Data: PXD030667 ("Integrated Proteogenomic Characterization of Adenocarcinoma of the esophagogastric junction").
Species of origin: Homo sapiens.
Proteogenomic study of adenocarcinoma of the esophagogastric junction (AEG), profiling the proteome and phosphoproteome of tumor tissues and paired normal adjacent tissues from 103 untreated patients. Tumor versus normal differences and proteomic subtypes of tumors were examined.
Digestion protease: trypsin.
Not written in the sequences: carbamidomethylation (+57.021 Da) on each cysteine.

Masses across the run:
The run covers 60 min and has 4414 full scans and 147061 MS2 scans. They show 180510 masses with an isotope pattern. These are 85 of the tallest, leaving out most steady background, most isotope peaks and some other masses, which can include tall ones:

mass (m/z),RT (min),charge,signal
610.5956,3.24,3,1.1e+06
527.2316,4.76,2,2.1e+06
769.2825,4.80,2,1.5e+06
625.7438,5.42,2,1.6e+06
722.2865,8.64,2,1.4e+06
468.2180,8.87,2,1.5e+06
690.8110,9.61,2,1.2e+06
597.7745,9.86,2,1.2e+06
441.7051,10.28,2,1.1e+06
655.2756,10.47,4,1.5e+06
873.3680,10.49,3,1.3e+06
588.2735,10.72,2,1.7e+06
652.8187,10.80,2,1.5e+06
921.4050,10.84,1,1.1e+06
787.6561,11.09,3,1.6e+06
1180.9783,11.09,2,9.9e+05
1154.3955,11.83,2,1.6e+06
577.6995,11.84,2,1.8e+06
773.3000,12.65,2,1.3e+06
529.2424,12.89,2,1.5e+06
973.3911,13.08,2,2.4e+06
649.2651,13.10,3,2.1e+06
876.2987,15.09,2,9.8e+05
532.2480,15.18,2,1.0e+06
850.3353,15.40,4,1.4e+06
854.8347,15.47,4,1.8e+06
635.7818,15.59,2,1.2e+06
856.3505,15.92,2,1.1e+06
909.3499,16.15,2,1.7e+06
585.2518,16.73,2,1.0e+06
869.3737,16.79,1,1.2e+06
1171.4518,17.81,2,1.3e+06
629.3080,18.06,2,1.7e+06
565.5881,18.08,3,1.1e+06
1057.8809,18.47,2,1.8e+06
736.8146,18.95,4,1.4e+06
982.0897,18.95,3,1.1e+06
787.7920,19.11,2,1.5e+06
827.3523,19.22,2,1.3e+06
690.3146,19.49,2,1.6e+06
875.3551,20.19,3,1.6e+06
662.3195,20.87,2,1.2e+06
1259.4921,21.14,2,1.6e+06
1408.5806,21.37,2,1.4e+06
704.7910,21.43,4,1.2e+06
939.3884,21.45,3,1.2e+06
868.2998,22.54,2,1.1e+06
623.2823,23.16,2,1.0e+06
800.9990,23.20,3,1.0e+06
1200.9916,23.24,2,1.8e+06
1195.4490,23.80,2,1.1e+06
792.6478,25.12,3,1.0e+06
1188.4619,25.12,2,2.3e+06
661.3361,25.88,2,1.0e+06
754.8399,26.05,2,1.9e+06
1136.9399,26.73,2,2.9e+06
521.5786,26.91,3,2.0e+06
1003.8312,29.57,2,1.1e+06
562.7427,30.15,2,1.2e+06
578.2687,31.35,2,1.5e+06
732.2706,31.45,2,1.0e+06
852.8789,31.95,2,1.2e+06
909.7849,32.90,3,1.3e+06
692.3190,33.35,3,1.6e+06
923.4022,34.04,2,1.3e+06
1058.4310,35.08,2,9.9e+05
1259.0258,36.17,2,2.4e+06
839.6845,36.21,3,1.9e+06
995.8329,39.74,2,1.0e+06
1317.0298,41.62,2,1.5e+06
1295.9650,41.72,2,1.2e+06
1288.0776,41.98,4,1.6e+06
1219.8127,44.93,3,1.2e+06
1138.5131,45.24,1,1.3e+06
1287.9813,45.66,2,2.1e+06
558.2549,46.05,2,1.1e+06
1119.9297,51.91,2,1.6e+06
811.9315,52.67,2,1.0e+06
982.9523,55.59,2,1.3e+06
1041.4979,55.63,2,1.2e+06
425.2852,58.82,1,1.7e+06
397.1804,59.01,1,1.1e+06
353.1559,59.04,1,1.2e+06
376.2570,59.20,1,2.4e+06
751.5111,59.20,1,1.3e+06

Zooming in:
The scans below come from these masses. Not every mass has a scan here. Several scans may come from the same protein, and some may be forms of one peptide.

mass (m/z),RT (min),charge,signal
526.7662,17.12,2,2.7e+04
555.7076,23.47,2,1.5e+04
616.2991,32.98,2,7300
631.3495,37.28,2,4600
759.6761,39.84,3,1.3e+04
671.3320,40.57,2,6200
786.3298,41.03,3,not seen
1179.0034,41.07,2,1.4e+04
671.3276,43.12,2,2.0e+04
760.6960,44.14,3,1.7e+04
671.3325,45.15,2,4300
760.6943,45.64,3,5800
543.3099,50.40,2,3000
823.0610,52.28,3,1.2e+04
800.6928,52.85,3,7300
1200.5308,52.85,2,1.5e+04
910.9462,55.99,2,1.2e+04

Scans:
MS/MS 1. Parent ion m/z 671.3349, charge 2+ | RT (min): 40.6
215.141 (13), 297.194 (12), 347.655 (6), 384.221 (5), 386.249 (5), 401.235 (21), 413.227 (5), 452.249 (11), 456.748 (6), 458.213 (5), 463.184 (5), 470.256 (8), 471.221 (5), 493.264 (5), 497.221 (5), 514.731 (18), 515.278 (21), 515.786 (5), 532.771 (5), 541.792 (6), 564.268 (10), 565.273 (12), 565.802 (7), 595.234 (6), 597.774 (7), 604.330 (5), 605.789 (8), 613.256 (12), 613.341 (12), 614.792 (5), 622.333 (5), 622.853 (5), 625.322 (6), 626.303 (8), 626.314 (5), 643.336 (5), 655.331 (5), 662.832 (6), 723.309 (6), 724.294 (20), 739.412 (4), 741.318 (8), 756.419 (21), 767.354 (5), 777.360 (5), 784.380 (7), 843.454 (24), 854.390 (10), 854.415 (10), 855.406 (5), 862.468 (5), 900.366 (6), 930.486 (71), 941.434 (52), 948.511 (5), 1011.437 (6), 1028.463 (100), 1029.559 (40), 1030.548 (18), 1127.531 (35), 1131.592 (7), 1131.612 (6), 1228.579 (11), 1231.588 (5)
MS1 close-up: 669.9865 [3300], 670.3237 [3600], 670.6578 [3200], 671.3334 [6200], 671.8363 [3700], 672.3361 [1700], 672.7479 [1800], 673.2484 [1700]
Peak labels: {"613.256": "y5", "741.318": "y6", "854.390": "y7", "941.434": "y8", "471.221": "y8^2+", "1028.463": "y9", "514.731": "y9^2+", "1127.531": "y10", "564.268": "y10^2+", "1228.579": "y11", "614.792": "y11^2+", "215.141": "b2", "401.235": "b4", "515.278": "y5-H3PO4", "643.336": "y6-H3PO4", "723.309": "y6-H2O", "724.294": "y6-NH3", "756.419": "y7-H3PO4", "843.454": "y8-H3PO4", "930.486": "y9-H3PO4", "1011.437": "y9-NH3", "1029.559": "y10-H3PO4", "565.802": "y11-H3PO4^2+", "605.789": "y11-H2O^2+", "470.256": "b5-H2O", "662.832": "parent-NH3^2+"}
Top hit: LTVSSLQES(ph)GLK [99%]
Protein: Filamin-A (FLNA, P21333)

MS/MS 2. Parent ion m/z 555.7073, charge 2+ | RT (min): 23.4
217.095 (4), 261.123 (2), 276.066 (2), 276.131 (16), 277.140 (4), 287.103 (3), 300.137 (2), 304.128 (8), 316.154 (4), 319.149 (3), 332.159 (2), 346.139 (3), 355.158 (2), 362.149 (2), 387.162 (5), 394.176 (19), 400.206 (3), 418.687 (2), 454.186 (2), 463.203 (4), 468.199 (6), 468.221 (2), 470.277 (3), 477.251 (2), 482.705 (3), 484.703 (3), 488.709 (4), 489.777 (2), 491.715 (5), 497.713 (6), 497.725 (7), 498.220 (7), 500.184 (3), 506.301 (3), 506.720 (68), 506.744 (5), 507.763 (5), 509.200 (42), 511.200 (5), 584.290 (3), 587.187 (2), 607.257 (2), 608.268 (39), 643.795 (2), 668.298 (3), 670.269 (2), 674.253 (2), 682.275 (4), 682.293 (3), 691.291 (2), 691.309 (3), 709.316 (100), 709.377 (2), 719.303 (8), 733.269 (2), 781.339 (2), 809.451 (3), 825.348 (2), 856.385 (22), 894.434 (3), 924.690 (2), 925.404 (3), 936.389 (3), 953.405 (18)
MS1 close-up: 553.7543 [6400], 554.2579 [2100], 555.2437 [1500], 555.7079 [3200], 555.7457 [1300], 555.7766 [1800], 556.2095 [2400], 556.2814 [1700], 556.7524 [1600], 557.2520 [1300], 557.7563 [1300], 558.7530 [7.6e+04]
Peak labels: {"394.176": "y3", "509.200": "y4", "608.268": "y5", "709.316": "y6", "355.158": "y6^2+", "856.385": "y7", "691.309": "y6-H2O", "925.404": "y8-H3PO4", "463.203": "y8-H3PO4^2+", "304.128": "b3-H3PO4", "506.720": "parent-H3PO4^2+"}
Top hit: SS(ph)FTVDCSK [65%]; or S(ph)SFTVDCSK [30%]
Protein: Filamin-A (FLNA, P21333)

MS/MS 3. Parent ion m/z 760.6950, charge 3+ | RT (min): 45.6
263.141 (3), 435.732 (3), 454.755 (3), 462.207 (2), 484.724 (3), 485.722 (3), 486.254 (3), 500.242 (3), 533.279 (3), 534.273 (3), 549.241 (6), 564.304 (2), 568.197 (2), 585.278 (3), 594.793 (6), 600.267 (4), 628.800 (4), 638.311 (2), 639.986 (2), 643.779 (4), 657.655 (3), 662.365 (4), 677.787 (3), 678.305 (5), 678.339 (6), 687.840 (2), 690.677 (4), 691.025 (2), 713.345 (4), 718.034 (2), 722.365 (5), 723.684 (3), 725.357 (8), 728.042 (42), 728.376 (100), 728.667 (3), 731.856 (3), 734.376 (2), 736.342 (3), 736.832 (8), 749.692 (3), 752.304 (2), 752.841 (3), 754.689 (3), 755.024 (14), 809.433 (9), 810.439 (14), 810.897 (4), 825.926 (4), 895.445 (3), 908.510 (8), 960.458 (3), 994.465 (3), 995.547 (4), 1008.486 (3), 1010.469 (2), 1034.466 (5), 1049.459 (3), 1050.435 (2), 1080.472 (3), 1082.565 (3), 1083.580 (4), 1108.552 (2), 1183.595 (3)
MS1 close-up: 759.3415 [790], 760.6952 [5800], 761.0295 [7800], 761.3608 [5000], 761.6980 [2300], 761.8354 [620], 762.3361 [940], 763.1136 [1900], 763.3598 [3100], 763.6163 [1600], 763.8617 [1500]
Peak labels: {"662.365": "y6", "809.433": "y7", "908.510": "y8", "454.755": "y8^2+", "995.547": "y9", "1082.565": "y10", "1183.595": "y11", "725.357": "y13^2+", "1034.466": "y18^2+", "484.724": "b8^2+", "549.241": "b9^2+", "736.342": "b13^2+", "533.279": "b5-H3PO4", "435.732": "b8-H3PO4^2+", "1080.472": "b9-NH3", "500.242": "b9-H3PO4^2+", "677.787": "b12-H2O^2+", "728.042": "parent-H3PO4^3+", "754.689": "parent-H2O^3+", "755.024": "parent-NH3^3+", "728.376": "parent-H3PO4^3+ 13C"}
Top hit: LVS(ph)NHSLHETSSVFVDSLTK [60%]; or LVSNHS(ph)LHETSSVFVDSLTK [40%]
Protein: Filamin-A (FLNA, P21333)

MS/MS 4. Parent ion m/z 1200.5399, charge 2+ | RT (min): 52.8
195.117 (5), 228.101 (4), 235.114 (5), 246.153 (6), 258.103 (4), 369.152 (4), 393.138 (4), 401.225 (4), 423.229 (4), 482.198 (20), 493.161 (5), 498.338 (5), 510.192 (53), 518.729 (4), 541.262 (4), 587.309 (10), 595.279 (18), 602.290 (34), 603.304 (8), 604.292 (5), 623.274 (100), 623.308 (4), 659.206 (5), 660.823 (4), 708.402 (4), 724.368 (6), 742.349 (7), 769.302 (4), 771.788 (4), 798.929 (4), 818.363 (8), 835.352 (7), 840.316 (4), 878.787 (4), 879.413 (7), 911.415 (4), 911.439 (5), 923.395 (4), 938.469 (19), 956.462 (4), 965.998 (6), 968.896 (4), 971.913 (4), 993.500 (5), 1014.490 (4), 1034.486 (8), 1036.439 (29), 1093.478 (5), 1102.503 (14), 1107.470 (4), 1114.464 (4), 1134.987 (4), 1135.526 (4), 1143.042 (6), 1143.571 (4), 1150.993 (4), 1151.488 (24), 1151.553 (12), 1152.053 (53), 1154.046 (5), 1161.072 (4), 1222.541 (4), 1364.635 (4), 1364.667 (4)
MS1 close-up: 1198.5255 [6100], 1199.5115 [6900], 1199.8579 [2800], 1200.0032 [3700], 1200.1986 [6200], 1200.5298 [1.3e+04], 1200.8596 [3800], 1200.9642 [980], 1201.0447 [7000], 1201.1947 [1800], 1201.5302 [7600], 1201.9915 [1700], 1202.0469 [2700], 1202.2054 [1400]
Peak labels: {"246.153": "y2", "602.290": "y6", "769.302": "y7", "840.316": "y8", "1036.439": "y10", "1135.526": "y11", "1014.490": "y19^2+", "510.192": "b4", "623.274": "b5", "835.352": "b7", "1364.635": "b12", "742.349": "y8-H3PO4", "938.469": "y10-H3PO4", "1134.987": "y21-NH3^2+", "493.161": "b4-NH3", "482.198": "a4", "595.279": "a5", "1151.553": "parent-H3PO4^2+"}
Top hit: NEEHIPDSPFVVPVAS(ph)PSGDAR [90%]
Protein: Filamin-A (FLNA, P21333)

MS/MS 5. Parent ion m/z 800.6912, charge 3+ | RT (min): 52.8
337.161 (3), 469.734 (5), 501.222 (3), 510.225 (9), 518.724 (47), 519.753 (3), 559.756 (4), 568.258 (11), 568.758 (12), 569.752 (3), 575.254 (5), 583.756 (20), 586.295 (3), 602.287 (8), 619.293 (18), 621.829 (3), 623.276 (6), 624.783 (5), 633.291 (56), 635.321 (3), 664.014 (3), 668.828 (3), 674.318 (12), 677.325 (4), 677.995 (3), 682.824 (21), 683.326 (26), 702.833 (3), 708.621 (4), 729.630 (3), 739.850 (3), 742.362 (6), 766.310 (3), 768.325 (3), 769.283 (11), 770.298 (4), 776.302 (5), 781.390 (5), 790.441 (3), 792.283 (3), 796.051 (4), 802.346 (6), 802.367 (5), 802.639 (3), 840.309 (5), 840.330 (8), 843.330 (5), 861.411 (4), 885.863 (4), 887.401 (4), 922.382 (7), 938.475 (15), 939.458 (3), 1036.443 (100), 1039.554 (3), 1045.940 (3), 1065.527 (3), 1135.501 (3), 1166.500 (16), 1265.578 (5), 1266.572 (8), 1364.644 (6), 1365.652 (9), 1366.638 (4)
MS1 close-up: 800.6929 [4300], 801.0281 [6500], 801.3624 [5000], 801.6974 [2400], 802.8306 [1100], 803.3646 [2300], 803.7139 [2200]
The same neutral mass as scan 4, in a different charge state and at about the same time. Recurring here: scan 4's b5, b12, y6, y8, y10 and y11.
Peak labels: {"602.287": "y6", "769.283": "y7", "840.330": "y8", "1036.443": "y10", "518.724": "y10^2+", "1135.501": "y11", "568.258": "y11^2+", "739.850": "y14^2+", "623.276": "b5", "922.382": "b8", "510.225": "b9^2+", "1166.500": "b10", "583.756": "b10^2+", "1265.578": "b11", "633.291": "b11^2+", "1364.644": "b12", "682.824": "b12^2+", "938.475": "y10-H3PO4", "469.734": "y10-H3PO4^2+", "501.222": "b9-H2O^2+", "624.783": "b11-NH3^2+", "674.318": "b12-NH3^2+", "568.758": "y11^2+ 13C", "683.326": "b12^2+ 13C", "1365.652": "b12 13C"}
Top hit: NEEHIPDSPFVVPVAS(ph)PSGDAR [90%]
Protein: Filamin-A (FLNA, P21333)

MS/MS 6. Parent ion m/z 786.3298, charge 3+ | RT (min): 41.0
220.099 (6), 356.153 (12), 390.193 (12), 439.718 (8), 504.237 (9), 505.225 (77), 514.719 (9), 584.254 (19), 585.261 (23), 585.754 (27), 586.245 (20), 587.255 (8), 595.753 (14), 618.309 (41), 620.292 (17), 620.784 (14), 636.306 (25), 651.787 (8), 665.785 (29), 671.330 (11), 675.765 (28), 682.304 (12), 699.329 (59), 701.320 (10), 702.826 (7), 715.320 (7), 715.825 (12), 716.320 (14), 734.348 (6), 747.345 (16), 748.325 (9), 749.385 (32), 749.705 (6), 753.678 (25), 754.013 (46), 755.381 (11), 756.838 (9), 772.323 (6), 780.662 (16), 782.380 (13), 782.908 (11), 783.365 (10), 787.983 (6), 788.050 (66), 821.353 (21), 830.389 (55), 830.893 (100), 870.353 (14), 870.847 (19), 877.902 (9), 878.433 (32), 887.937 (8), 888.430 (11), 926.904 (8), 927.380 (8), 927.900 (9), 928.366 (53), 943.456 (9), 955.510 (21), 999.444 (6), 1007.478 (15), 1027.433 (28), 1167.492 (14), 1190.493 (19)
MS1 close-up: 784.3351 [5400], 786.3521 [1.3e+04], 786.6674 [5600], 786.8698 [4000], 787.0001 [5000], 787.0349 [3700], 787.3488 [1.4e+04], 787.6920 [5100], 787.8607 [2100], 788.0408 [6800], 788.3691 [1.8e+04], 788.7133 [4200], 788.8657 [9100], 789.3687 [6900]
Peak labels: {"390.193": "y3", "505.225": "y4", "618.309": "y5", "747.345": "y6", "928.366": "y7", "1027.433": "y8", "1190.493": "y9", "595.753": "y9^2+", "675.765": "y10^2+", "636.306": "b7", "749.385": "b8", "878.433": "b9", "439.718": "b9^2+", "1007.478": "b10", "504.237": "b10^2+", "1167.492": "b11", "584.254": "b11^2+", "665.785": "b12^2+", "715.320": "b13^2+", "870.353": "b15^2+", "926.904": "b16^2+", "830.389": "y7-H3PO4", "756.838": "b14-H3PO4^2+", "821.353": "b15-H3PO4^2+", "877.902": "b16-H3PO4^2+", "999.444": "b18-H3PO4^2+", "753.678": "parent-H3PO4^3+", "780.662": "parent-NH3^3+", "715.825": "b13^2+ 13C", "716.320": "b13^2+ 13C2", "754.013": "parent-H3PO4^3+ 13C", "870.847": "b15^2+ 13C"}
Top hit: VHSPSGALEECYVT(ph)EIDQDK [99%]
Protein: Filamin-A (FLNA, P21333)

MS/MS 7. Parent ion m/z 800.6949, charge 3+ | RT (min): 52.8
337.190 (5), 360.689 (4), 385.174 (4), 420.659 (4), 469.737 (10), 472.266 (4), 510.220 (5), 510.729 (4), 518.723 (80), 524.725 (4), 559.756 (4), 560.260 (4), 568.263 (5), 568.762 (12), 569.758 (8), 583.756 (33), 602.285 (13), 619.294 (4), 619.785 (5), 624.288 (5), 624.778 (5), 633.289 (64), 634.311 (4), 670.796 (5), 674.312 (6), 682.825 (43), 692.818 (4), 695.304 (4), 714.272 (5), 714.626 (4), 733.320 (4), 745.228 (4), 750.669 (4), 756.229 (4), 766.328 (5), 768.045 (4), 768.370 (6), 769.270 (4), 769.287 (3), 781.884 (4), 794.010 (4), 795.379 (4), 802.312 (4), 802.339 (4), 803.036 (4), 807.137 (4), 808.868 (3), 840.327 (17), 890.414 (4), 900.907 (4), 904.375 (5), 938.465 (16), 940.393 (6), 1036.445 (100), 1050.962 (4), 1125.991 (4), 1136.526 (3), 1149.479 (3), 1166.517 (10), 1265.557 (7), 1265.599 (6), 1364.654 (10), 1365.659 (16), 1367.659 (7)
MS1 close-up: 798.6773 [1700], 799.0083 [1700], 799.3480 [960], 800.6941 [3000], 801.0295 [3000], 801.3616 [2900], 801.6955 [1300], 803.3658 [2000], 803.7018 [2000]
Same neutral mass as scan 4, at another charge and at about the same time. Recurring here: that scan's b12, y6, y7, y8 and y10.
Peak labels: {"602.285": "y6", "769.287": "y7", "840.327": "y8", "420.659": "y8^2+", "1036.445": "y10", "518.723": "y10^2+", "568.263": "y11^2+", "510.220": "b9^2+", "1166.517": "b10", "583.756": "b10^2+", "1265.599": "b11", "633.289": "b11^2+", "1364.654": "b12", "682.825": "b12^2+", "938.465": "y10-H3PO4", "469.737": "y10-H3PO4^2+", "559.756": "y11-NH3^2+", "904.375": "b8-H2O", "1149.479": "b10-NH3", "624.288": "b11-H2O^2+", "624.778": "b11-NH3^2+", "674.312": "b12-NH3^2+", "768.045": "parent-H3PO4^3+", "560.260": "y11-NH3^2+ 13C", "1365.659": "b12 13C"}
Top hit: NEEHIPDSPFVVPVAS(ph)PSGDAR [90%]
Protein: Filamin-A (FLNA, P21333)

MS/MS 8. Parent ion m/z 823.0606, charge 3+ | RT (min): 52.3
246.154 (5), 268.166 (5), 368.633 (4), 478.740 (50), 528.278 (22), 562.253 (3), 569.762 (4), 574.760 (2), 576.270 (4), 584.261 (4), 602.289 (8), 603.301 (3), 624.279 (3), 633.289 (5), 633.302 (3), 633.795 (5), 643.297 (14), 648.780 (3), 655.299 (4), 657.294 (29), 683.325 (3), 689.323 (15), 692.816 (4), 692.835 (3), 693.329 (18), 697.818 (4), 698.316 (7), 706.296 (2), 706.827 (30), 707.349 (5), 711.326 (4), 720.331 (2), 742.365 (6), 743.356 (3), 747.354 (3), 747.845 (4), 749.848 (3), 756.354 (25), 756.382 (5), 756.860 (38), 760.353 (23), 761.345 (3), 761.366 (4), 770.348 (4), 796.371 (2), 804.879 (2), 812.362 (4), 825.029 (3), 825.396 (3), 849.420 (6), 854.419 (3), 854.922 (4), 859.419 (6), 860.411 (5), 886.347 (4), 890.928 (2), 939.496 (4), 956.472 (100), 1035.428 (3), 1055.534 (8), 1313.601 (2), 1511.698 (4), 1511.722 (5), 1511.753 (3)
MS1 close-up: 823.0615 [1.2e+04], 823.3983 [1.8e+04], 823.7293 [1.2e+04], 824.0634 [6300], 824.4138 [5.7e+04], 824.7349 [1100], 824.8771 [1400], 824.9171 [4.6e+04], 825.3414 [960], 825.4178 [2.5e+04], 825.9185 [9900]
Peak labels: {"246.154": "y2", "602.289": "y6", "689.323": "y7", "760.353": "y8", "859.419": "y9", "956.472": "y10", "478.740": "y10^2+", "1055.534": "y11", "528.278": "y11^2+", "849.420": "y17^2+", "770.348": "b6", "1313.601": "b11", "657.294": "b11^2+", "706.827": "b12^2+", "1511.722": "b13", "756.354": "b13^2+", "804.879": "b14^2+", "854.419": "b15^2+", "574.760": "b10-H2O^2+", "648.780": "b11-NH3^2+", "697.818": "b12-H2O^2+", "698.316": "b12-NH3^2+", "747.354": "b13-H2O^2+", "747.845": "b13-NH3^2+", "796.371": "b14-NH3^2+", "268.166": "int(PVA)", "756.860": "b13^2+ 13C", "854.922": "b15^2+ 13C"}
Top hit: FNEEHIPDSPFVVPVASPSGDAR [90%]
Protein: Filamin-A (FLNA, P21333)

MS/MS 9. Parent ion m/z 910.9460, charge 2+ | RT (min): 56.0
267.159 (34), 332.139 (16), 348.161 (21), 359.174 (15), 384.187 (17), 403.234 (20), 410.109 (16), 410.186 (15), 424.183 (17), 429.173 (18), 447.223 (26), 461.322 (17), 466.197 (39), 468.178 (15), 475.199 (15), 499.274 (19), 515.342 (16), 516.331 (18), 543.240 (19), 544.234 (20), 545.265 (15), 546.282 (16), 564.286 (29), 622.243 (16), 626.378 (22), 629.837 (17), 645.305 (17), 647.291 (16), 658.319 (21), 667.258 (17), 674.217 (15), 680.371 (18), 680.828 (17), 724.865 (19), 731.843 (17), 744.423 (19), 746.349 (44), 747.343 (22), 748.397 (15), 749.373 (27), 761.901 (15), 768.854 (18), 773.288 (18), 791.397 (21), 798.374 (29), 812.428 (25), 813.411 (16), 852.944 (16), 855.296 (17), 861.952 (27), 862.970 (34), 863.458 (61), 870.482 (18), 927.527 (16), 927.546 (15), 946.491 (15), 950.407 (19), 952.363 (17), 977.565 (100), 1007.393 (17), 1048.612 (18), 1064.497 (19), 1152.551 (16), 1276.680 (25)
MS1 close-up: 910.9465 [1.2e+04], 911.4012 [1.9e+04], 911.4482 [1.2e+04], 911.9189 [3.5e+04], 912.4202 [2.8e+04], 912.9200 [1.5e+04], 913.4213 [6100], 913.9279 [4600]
Peak labels: {"977.565": "y9", "1048.612": "y10", "1276.680": "y12", "773.288": "b6", "629.837": "y12-H2O^2+", "680.371": "y13-H3PO4^2+", "761.901": "y14-H3PO4^2+", "812.428": "y15-H3PO4^2+", "447.223": "b4-H3PO4", "746.349": "b7-H3PO4", "861.952": "parent-H3PO4^2+"}
Top hit: VTYT(ph)PMAPGSYLISIK [90%]
Protein: Filamin-A (FLNA, P21333)

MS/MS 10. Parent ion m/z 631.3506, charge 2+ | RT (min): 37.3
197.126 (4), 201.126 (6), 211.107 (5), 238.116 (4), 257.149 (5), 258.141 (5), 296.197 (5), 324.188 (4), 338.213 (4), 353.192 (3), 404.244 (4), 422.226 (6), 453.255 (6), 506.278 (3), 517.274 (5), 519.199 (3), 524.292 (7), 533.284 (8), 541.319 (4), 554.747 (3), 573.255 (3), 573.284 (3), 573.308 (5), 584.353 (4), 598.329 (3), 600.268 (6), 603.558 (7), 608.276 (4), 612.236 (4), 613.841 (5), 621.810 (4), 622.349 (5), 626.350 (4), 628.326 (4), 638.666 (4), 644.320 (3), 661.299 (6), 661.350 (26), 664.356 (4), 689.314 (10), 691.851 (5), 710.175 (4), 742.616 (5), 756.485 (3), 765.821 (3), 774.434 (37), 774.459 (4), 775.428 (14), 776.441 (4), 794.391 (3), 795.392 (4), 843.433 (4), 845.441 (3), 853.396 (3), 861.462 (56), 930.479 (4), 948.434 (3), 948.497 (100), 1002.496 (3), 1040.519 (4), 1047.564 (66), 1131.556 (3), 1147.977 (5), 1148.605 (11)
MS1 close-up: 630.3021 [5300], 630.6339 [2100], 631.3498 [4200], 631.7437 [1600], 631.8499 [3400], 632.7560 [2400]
Compared with scan 1, this peptide measures about 79.97 Da lighter. Shifted by that mass: that scan's y5 to 533.284, y6 to 661.350, y7 to 774.434, y8 to 861.462, y9 to 948.497.
Peak labels: {"404.244": "y4", "533.284": "y5", "661.350": "y6", "774.434": "y7", "861.462": "y8", "948.497": "y9", "1047.564": "y10", "524.292": "y10^2+", "1148.605": "y11", "1002.496": "b10", "644.320": "y6-NH3", "422.226": "y8-H2O^2+", "930.479": "y9-H2O", "197.126": "b2-H2O", "296.197": "b3-H2O", "622.349": "parent-H2O^2+", "258.141": "int(SGL)"}
Top hit: LTVSSLQESGLK [99%]
Protein: Filamin-A (FLNA, P21333)

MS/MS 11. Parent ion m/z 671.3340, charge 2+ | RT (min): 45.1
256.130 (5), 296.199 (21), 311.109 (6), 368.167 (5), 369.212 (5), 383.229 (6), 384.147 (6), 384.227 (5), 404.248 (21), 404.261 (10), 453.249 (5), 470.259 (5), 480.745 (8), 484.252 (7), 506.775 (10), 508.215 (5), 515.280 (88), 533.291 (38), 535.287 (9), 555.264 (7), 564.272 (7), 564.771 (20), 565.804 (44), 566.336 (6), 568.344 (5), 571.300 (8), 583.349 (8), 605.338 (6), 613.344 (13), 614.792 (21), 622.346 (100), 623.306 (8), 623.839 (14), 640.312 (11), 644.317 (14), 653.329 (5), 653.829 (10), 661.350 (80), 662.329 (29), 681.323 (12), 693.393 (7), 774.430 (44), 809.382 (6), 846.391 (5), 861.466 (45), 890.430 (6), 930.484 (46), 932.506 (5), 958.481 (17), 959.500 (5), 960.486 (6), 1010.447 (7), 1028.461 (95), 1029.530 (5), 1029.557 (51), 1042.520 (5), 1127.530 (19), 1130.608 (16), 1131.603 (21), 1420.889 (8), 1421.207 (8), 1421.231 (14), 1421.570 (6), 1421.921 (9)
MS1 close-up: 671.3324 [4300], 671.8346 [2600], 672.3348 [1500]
Same precursor as scan 1, but 5 min later. A modification may sit on another residue here, which would move the fragments between the two sites. The peaks in common include scan 1's y9, y10, y10^2+ and y11^2+.
Peak labels: {"404.248": "y4", "533.291": "y5", "661.350": "y6", "774.430": "y7", "861.466": "y8", "1028.461": "y9", "1127.530": "y10", "564.272": "y10^2+", "614.792": "y11^2+", "681.323": "b6", "809.382": "b7", "515.280": "y5-H2O", "644.317": "y6-NH3", "930.484": "y9-H3PO4", "1010.447": "y9-H2O", "1029.557": "y10-H3PO4", "555.264": "y10-H2O^2+", "1130.608": "y11-H3PO4", "565.804": "y11-H3PO4^2+", "296.199": "b3-H2O", "383.229": "b4-H3PO4", "470.259": "b5-H3PO4", "583.349": "b6-H3PO4", "653.329": "a6", "622.346": "parent-H3PO4^2+", "662.329": "parent-H2O^2+", "1131.603": "y11-H3PO4 13C"}
Top hit: LTVS(ph)SLQESGLK [98%]
Protein: Filamin-A (FLNA, P21333)

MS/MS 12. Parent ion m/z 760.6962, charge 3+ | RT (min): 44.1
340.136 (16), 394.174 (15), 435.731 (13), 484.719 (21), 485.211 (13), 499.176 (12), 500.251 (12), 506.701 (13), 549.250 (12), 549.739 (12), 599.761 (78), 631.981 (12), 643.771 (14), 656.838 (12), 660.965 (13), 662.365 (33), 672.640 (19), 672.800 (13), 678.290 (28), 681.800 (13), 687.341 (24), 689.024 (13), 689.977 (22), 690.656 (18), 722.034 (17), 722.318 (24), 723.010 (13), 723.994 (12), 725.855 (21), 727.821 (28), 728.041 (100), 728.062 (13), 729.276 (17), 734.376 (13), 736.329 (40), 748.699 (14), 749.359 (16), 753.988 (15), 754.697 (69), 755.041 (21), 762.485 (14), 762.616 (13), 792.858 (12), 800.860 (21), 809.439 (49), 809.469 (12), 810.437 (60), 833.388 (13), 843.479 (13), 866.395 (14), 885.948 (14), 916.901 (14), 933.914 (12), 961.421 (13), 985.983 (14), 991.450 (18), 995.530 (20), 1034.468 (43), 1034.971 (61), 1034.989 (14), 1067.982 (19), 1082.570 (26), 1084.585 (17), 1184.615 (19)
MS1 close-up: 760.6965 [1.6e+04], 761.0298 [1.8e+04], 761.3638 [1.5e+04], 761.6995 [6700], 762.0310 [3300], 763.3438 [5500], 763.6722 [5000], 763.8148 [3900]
Peak labels: {"662.365": "y6", "809.439": "y7", "995.530": "y9", "1082.570": "y10", "656.838": "y12^2+", "1034.468": "y18^2+", "689.977": "y18^3+", "484.719": "b8^2+", "549.250": "b9^2+", "599.761": "b10^2+", "736.329": "b13^2+", "916.901": "b16^2+", "435.731": "b8-H3PO4^2+", "500.251": "b9-H3PO4^2+", "678.290": "b12-NH3^2+", "687.341": "b13-H3PO4^2+", "727.821": "b13-NH3^2+", "800.860": "b14-H2O^2+", "728.041": "parent-H3PO4^3+", "754.697": "parent-H2O^3+", "755.041": "parent-NH3^3+", "1034.971": "y18^2+ 13C"}
Top hit: LVSNHS(ph)LHETSSVFVDSLTK [65%]; or LVS(ph)NHSLHETSSVFVDSLTK [25%]
Protein: Filamin-A (FLNA, P21333)

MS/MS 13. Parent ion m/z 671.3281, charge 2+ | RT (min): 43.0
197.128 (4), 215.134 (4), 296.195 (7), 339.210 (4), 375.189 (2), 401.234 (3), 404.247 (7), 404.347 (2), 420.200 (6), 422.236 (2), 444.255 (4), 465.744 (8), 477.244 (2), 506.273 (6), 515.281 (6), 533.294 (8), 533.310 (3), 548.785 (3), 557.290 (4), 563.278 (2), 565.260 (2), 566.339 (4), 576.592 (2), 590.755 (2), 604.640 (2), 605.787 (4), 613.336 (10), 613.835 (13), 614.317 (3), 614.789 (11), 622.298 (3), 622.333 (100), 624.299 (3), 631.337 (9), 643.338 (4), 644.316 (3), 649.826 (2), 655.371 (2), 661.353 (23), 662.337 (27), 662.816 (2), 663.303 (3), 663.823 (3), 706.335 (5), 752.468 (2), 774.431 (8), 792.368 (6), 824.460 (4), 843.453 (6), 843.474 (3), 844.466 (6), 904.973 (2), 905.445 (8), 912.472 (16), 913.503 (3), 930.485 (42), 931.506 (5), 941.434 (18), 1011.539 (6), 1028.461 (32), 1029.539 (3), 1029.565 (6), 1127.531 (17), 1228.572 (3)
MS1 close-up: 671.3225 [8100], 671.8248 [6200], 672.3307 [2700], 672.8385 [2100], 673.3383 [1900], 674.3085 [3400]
The same precursor as scan 11, but 2 min earlier. A modification may sit on another residue here, which would move the fragments between the two sites. Shared peaks include that scan's y4, y5, y6, y7, y9, y10 and y11^2+.
Peak labels: {"404.247": "y4", "533.294": "y5", "661.353": "y6", "774.431": "y7", "941.434": "y8", "1028.461": "y9", "1127.531": "y10", "1228.572": "y11", "614.789": "y11^2+", "215.134": "b2", "401.234": "b4", "515.281": "y5-H2O", "643.338": "y6-H2O", "644.316": "y6-NH3", "843.453": "y8-H3PO4", "422.236": "y8-H3PO4^2+", "930.485": "y9-H3PO4", "465.744": "y9-H3PO4^2+", "1029.565": "y10-H3PO4", "605.787": "y11-H2O^2+", "197.128": "b2-H2O", "296.195": "b3-H2O", "663.303": "b6-H2O", "622.333": "parent-H3PO4^2+", "662.337": "parent-H2O^2+", "662.816": "parent-NH3^2+"}
Top hit: LTVSS(ph)LQESGLK [99%]
Protein: Filamin-A (FLNA, P21333)

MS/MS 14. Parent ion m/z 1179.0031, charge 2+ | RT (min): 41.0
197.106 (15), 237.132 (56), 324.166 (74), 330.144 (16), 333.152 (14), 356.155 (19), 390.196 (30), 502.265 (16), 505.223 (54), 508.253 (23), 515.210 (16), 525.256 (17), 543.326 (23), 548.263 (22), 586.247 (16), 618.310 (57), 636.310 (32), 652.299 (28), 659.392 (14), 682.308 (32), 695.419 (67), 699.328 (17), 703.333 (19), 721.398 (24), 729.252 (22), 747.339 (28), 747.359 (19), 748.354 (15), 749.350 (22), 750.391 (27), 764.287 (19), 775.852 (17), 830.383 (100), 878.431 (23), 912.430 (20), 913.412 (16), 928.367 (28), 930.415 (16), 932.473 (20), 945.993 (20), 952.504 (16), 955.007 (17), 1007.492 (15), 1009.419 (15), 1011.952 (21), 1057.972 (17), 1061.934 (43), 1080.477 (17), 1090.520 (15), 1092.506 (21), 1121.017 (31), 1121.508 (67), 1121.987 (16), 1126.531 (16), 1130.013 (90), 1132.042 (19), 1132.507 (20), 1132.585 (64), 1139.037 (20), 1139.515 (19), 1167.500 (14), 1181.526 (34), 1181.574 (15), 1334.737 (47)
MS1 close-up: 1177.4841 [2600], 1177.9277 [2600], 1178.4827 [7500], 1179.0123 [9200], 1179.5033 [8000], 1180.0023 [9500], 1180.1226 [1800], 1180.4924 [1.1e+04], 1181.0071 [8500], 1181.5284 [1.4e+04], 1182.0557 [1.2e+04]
Same neutral mass as scan 6, in a different charge state and at about the same time. The peaks in common include scan 6's b9, b10, b11, y3, y4, y5, y6 and y7.
Peak labels: {"390.196": "y3", "505.223": "y4", "618.310": "y5", "747.359": "y6", "928.367": "y7", "237.132": "b2", "324.166": "b3", "508.253": "b5", "636.310": "b7", "878.431": "b9", "1007.492": "b10", "1167.500": "b11", "830.383": "y7-H3PO4", "1009.419": "y8-H2O", "1092.506": "y9-H3PO4", "1011.952": "y18-H3PO4^2+", "1080.477": "y19-H3PO4^2+", "1139.515": "a11", "1130.013": "parent-H3PO4^2+"}
Top hit: VHSPSGALEECYVT(ph)EIDQDK [99%]
Protein: Filamin-A (FLNA, P21333)

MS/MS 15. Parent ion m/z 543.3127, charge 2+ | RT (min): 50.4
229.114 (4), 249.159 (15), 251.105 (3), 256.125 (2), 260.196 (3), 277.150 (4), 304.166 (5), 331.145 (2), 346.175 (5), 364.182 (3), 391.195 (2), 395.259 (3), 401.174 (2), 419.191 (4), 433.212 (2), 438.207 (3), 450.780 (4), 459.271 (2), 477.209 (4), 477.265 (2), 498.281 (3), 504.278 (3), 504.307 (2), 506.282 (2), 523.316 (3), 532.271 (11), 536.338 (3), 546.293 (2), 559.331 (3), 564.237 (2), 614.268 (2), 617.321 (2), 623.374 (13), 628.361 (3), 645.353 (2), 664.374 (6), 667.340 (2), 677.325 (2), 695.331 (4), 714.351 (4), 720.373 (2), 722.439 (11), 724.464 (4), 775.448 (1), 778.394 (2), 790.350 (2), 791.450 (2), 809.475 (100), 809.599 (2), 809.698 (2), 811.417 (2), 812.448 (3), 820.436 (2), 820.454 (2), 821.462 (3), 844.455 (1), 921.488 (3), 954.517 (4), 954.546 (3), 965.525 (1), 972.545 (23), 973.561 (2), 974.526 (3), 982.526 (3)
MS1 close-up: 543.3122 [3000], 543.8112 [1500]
Peak labels: {"260.196": "y2", "536.338": "y4", "623.374": "y5", "722.439": "y6", "809.475": "y7", "972.545": "y8", "277.150": "b2", "364.182": "b3", "791.450": "y7-H2O", "954.517": "y8-H2O", "346.175": "b3-H2O", "532.271": "b5-H2O", "695.331": "b6-H2O", "921.488": "b8-H2O", "249.159": "a2", "477.265": "int(SYLL)"}
Top hit: LYSVSYLLK [95%]
Protein: Filamin-A (FLNA, P21333)

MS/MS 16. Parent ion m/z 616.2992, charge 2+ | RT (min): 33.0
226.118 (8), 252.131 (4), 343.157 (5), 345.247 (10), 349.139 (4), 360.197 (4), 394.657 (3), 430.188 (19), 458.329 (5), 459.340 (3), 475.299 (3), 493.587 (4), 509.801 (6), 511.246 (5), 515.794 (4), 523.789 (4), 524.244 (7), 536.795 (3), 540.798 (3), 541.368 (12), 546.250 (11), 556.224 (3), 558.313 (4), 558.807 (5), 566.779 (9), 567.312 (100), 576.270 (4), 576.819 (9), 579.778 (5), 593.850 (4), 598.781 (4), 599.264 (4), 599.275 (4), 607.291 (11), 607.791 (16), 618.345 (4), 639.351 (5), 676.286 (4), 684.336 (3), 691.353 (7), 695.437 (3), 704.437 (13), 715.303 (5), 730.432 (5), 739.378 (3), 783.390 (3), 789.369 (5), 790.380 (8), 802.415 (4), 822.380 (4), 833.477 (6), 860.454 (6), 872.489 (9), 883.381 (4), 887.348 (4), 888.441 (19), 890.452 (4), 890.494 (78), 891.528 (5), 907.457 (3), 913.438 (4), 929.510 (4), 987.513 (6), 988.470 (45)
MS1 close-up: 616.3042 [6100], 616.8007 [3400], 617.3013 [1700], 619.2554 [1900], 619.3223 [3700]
Peak labels: {"345.247": "y3", "458.329": "y4", "639.351": "y5", "802.415": "y6", "988.470": "y8", "430.188": "b4", "887.348": "b7", "541.368": "y5-H3PO4", "704.437": "y6-H3PO4", "833.477": "y7-H3PO4", "913.438": "y7-H2O", "890.494": "y8-H3PO4", "509.801": "y9-H3PO4^2+", "226.118": "b2-H2O", "676.286": "b6-H3PO4", "789.369": "b7-H3PO4", "888.441": "b8-H3PO4", "987.513": "b9-H3PO4", "567.312": "parent-H3PO4^2+", "607.291": "parent-H2O^2+", "607.791": "parent-NH3^2+"}
Top hit: DKGEYT(ph)LVVK [99%]
Protein: Filamin-A (FLNA, P21333)

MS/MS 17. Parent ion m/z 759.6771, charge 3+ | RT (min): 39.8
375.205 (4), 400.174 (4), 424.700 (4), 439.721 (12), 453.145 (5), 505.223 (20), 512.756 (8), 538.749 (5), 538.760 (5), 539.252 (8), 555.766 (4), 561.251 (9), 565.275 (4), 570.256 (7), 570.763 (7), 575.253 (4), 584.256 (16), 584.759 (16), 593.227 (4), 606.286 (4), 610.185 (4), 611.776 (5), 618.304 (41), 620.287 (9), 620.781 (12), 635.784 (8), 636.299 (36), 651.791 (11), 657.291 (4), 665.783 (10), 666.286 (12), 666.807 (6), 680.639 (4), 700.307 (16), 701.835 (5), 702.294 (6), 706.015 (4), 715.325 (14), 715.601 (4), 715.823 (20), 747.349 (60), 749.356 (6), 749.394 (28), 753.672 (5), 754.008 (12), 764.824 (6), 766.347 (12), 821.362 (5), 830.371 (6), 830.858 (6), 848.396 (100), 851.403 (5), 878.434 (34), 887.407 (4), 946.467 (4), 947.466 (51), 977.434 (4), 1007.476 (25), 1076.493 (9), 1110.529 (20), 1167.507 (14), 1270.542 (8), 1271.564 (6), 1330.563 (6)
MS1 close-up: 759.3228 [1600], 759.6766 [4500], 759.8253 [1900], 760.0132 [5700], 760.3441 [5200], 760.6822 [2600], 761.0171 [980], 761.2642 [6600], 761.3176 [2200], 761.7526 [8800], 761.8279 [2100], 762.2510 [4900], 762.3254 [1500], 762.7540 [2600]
Against scan 6, this peptide measures about 79.96 Da lighter. The peaks in common include that scan's b10, b11, b11^2+, b12^2+, b13^2+, y4, y5 and y6. Moved by the same mass, divided by the ion's charge: scan 6's b15^2+ to 830.371, y7 to 848.396, y8 to 947.466, y9 to 1110.529, y9^2+ to 555.766.
Peak labels: {"505.223": "y4", "618.304": "y5", "747.349": "y6", "848.396": "y7", "424.700": "y7^2+", "947.466": "y8", "1110.529": "y9", "555.766": "y9^2+", "1270.542": "y10", "635.784": "y10^2+", "700.307": "y11^2+", "764.824": "y12^2+", "821.362": "y13^2+", "977.434": "y17^2+", "565.275": "b6", "636.299": "b7", "749.394": "b8", "375.205": "b8^2+", "878.434": "b9", "439.721": "b9^2+", "1007.476": "b10", "1167.507": "b11", "584.256": "b11^2+", "1330.563": "b12", "665.783": "b12^2+", "715.325": "b13^2+", "830.371": "b15^2+", "575.253": "b11-H2O^2+", "753.672": "parent-H2O^3+", "754.008": "parent-NH3^3+", "453.145": "int(ECY)", "584.759": "b11^2+ 13C", "666.286": "b12^2+ 13C", "715.823": "b13^2+ 13C"}
Top hit: VHSPSGALEECYVTEIDQDK [99%]
Protein: Filamin-A (FLNA, P21333)

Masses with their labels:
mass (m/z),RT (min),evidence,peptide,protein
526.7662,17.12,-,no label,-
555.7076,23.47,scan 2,SS(ph)FTVDCSK (site uncertain),FLNA
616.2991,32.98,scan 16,DKGEYT(ph)LVVK,FLNA
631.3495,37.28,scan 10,LTVSSLQESGLK,FLNA
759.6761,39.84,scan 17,VHSPSGALEECYVTEIDQDK,FLNA
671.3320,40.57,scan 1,LTVSSLQES(ph)GLK,FLNA
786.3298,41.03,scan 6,VHSPSGALEECYVT(ph)EIDQDK,FLNA
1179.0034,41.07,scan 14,VHSPSGALEECYVT(ph)EIDQDK,FLNA
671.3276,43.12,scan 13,LTVSS(ph)LQESGLK,FLNA
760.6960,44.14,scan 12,LVSNHS(ph)LHETSSVFVDSLTK (site uncertain),FLNA
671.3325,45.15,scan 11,LTVS(ph)SLQESGLK,FLNA
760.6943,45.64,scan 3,LVS(ph)NHSLHETSSVFVDSLTK (site uncertain),FLNA
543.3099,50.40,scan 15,LYSVSYLLK,FLNA
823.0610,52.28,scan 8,FNEEHIPDSPFVVPVASPSGDAR,FLNA
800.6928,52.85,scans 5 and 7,NEEHIPDSPFVVPVAS(ph)PSGDAR,FLNA
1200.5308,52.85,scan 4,NEEHIPDSPFVVPVAS(ph)PSGDAR,FLNA
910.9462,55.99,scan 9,VTYT(ph)PMAPGSYLISIK,FLNA

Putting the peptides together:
- Scans 1, 2, 3, 4, 5, 6, 7, 8, 9, 10, 11, 12, 13, 14, 15, 16 and 17: 9 peptides of Filamin-A (FLNA, P21333). These scans cover residues 2311-2333, 2335-2346, 2368-2387, 2485-2500, 2521-2540, 2576-2584 and 2613-2631 of its 2647 residues.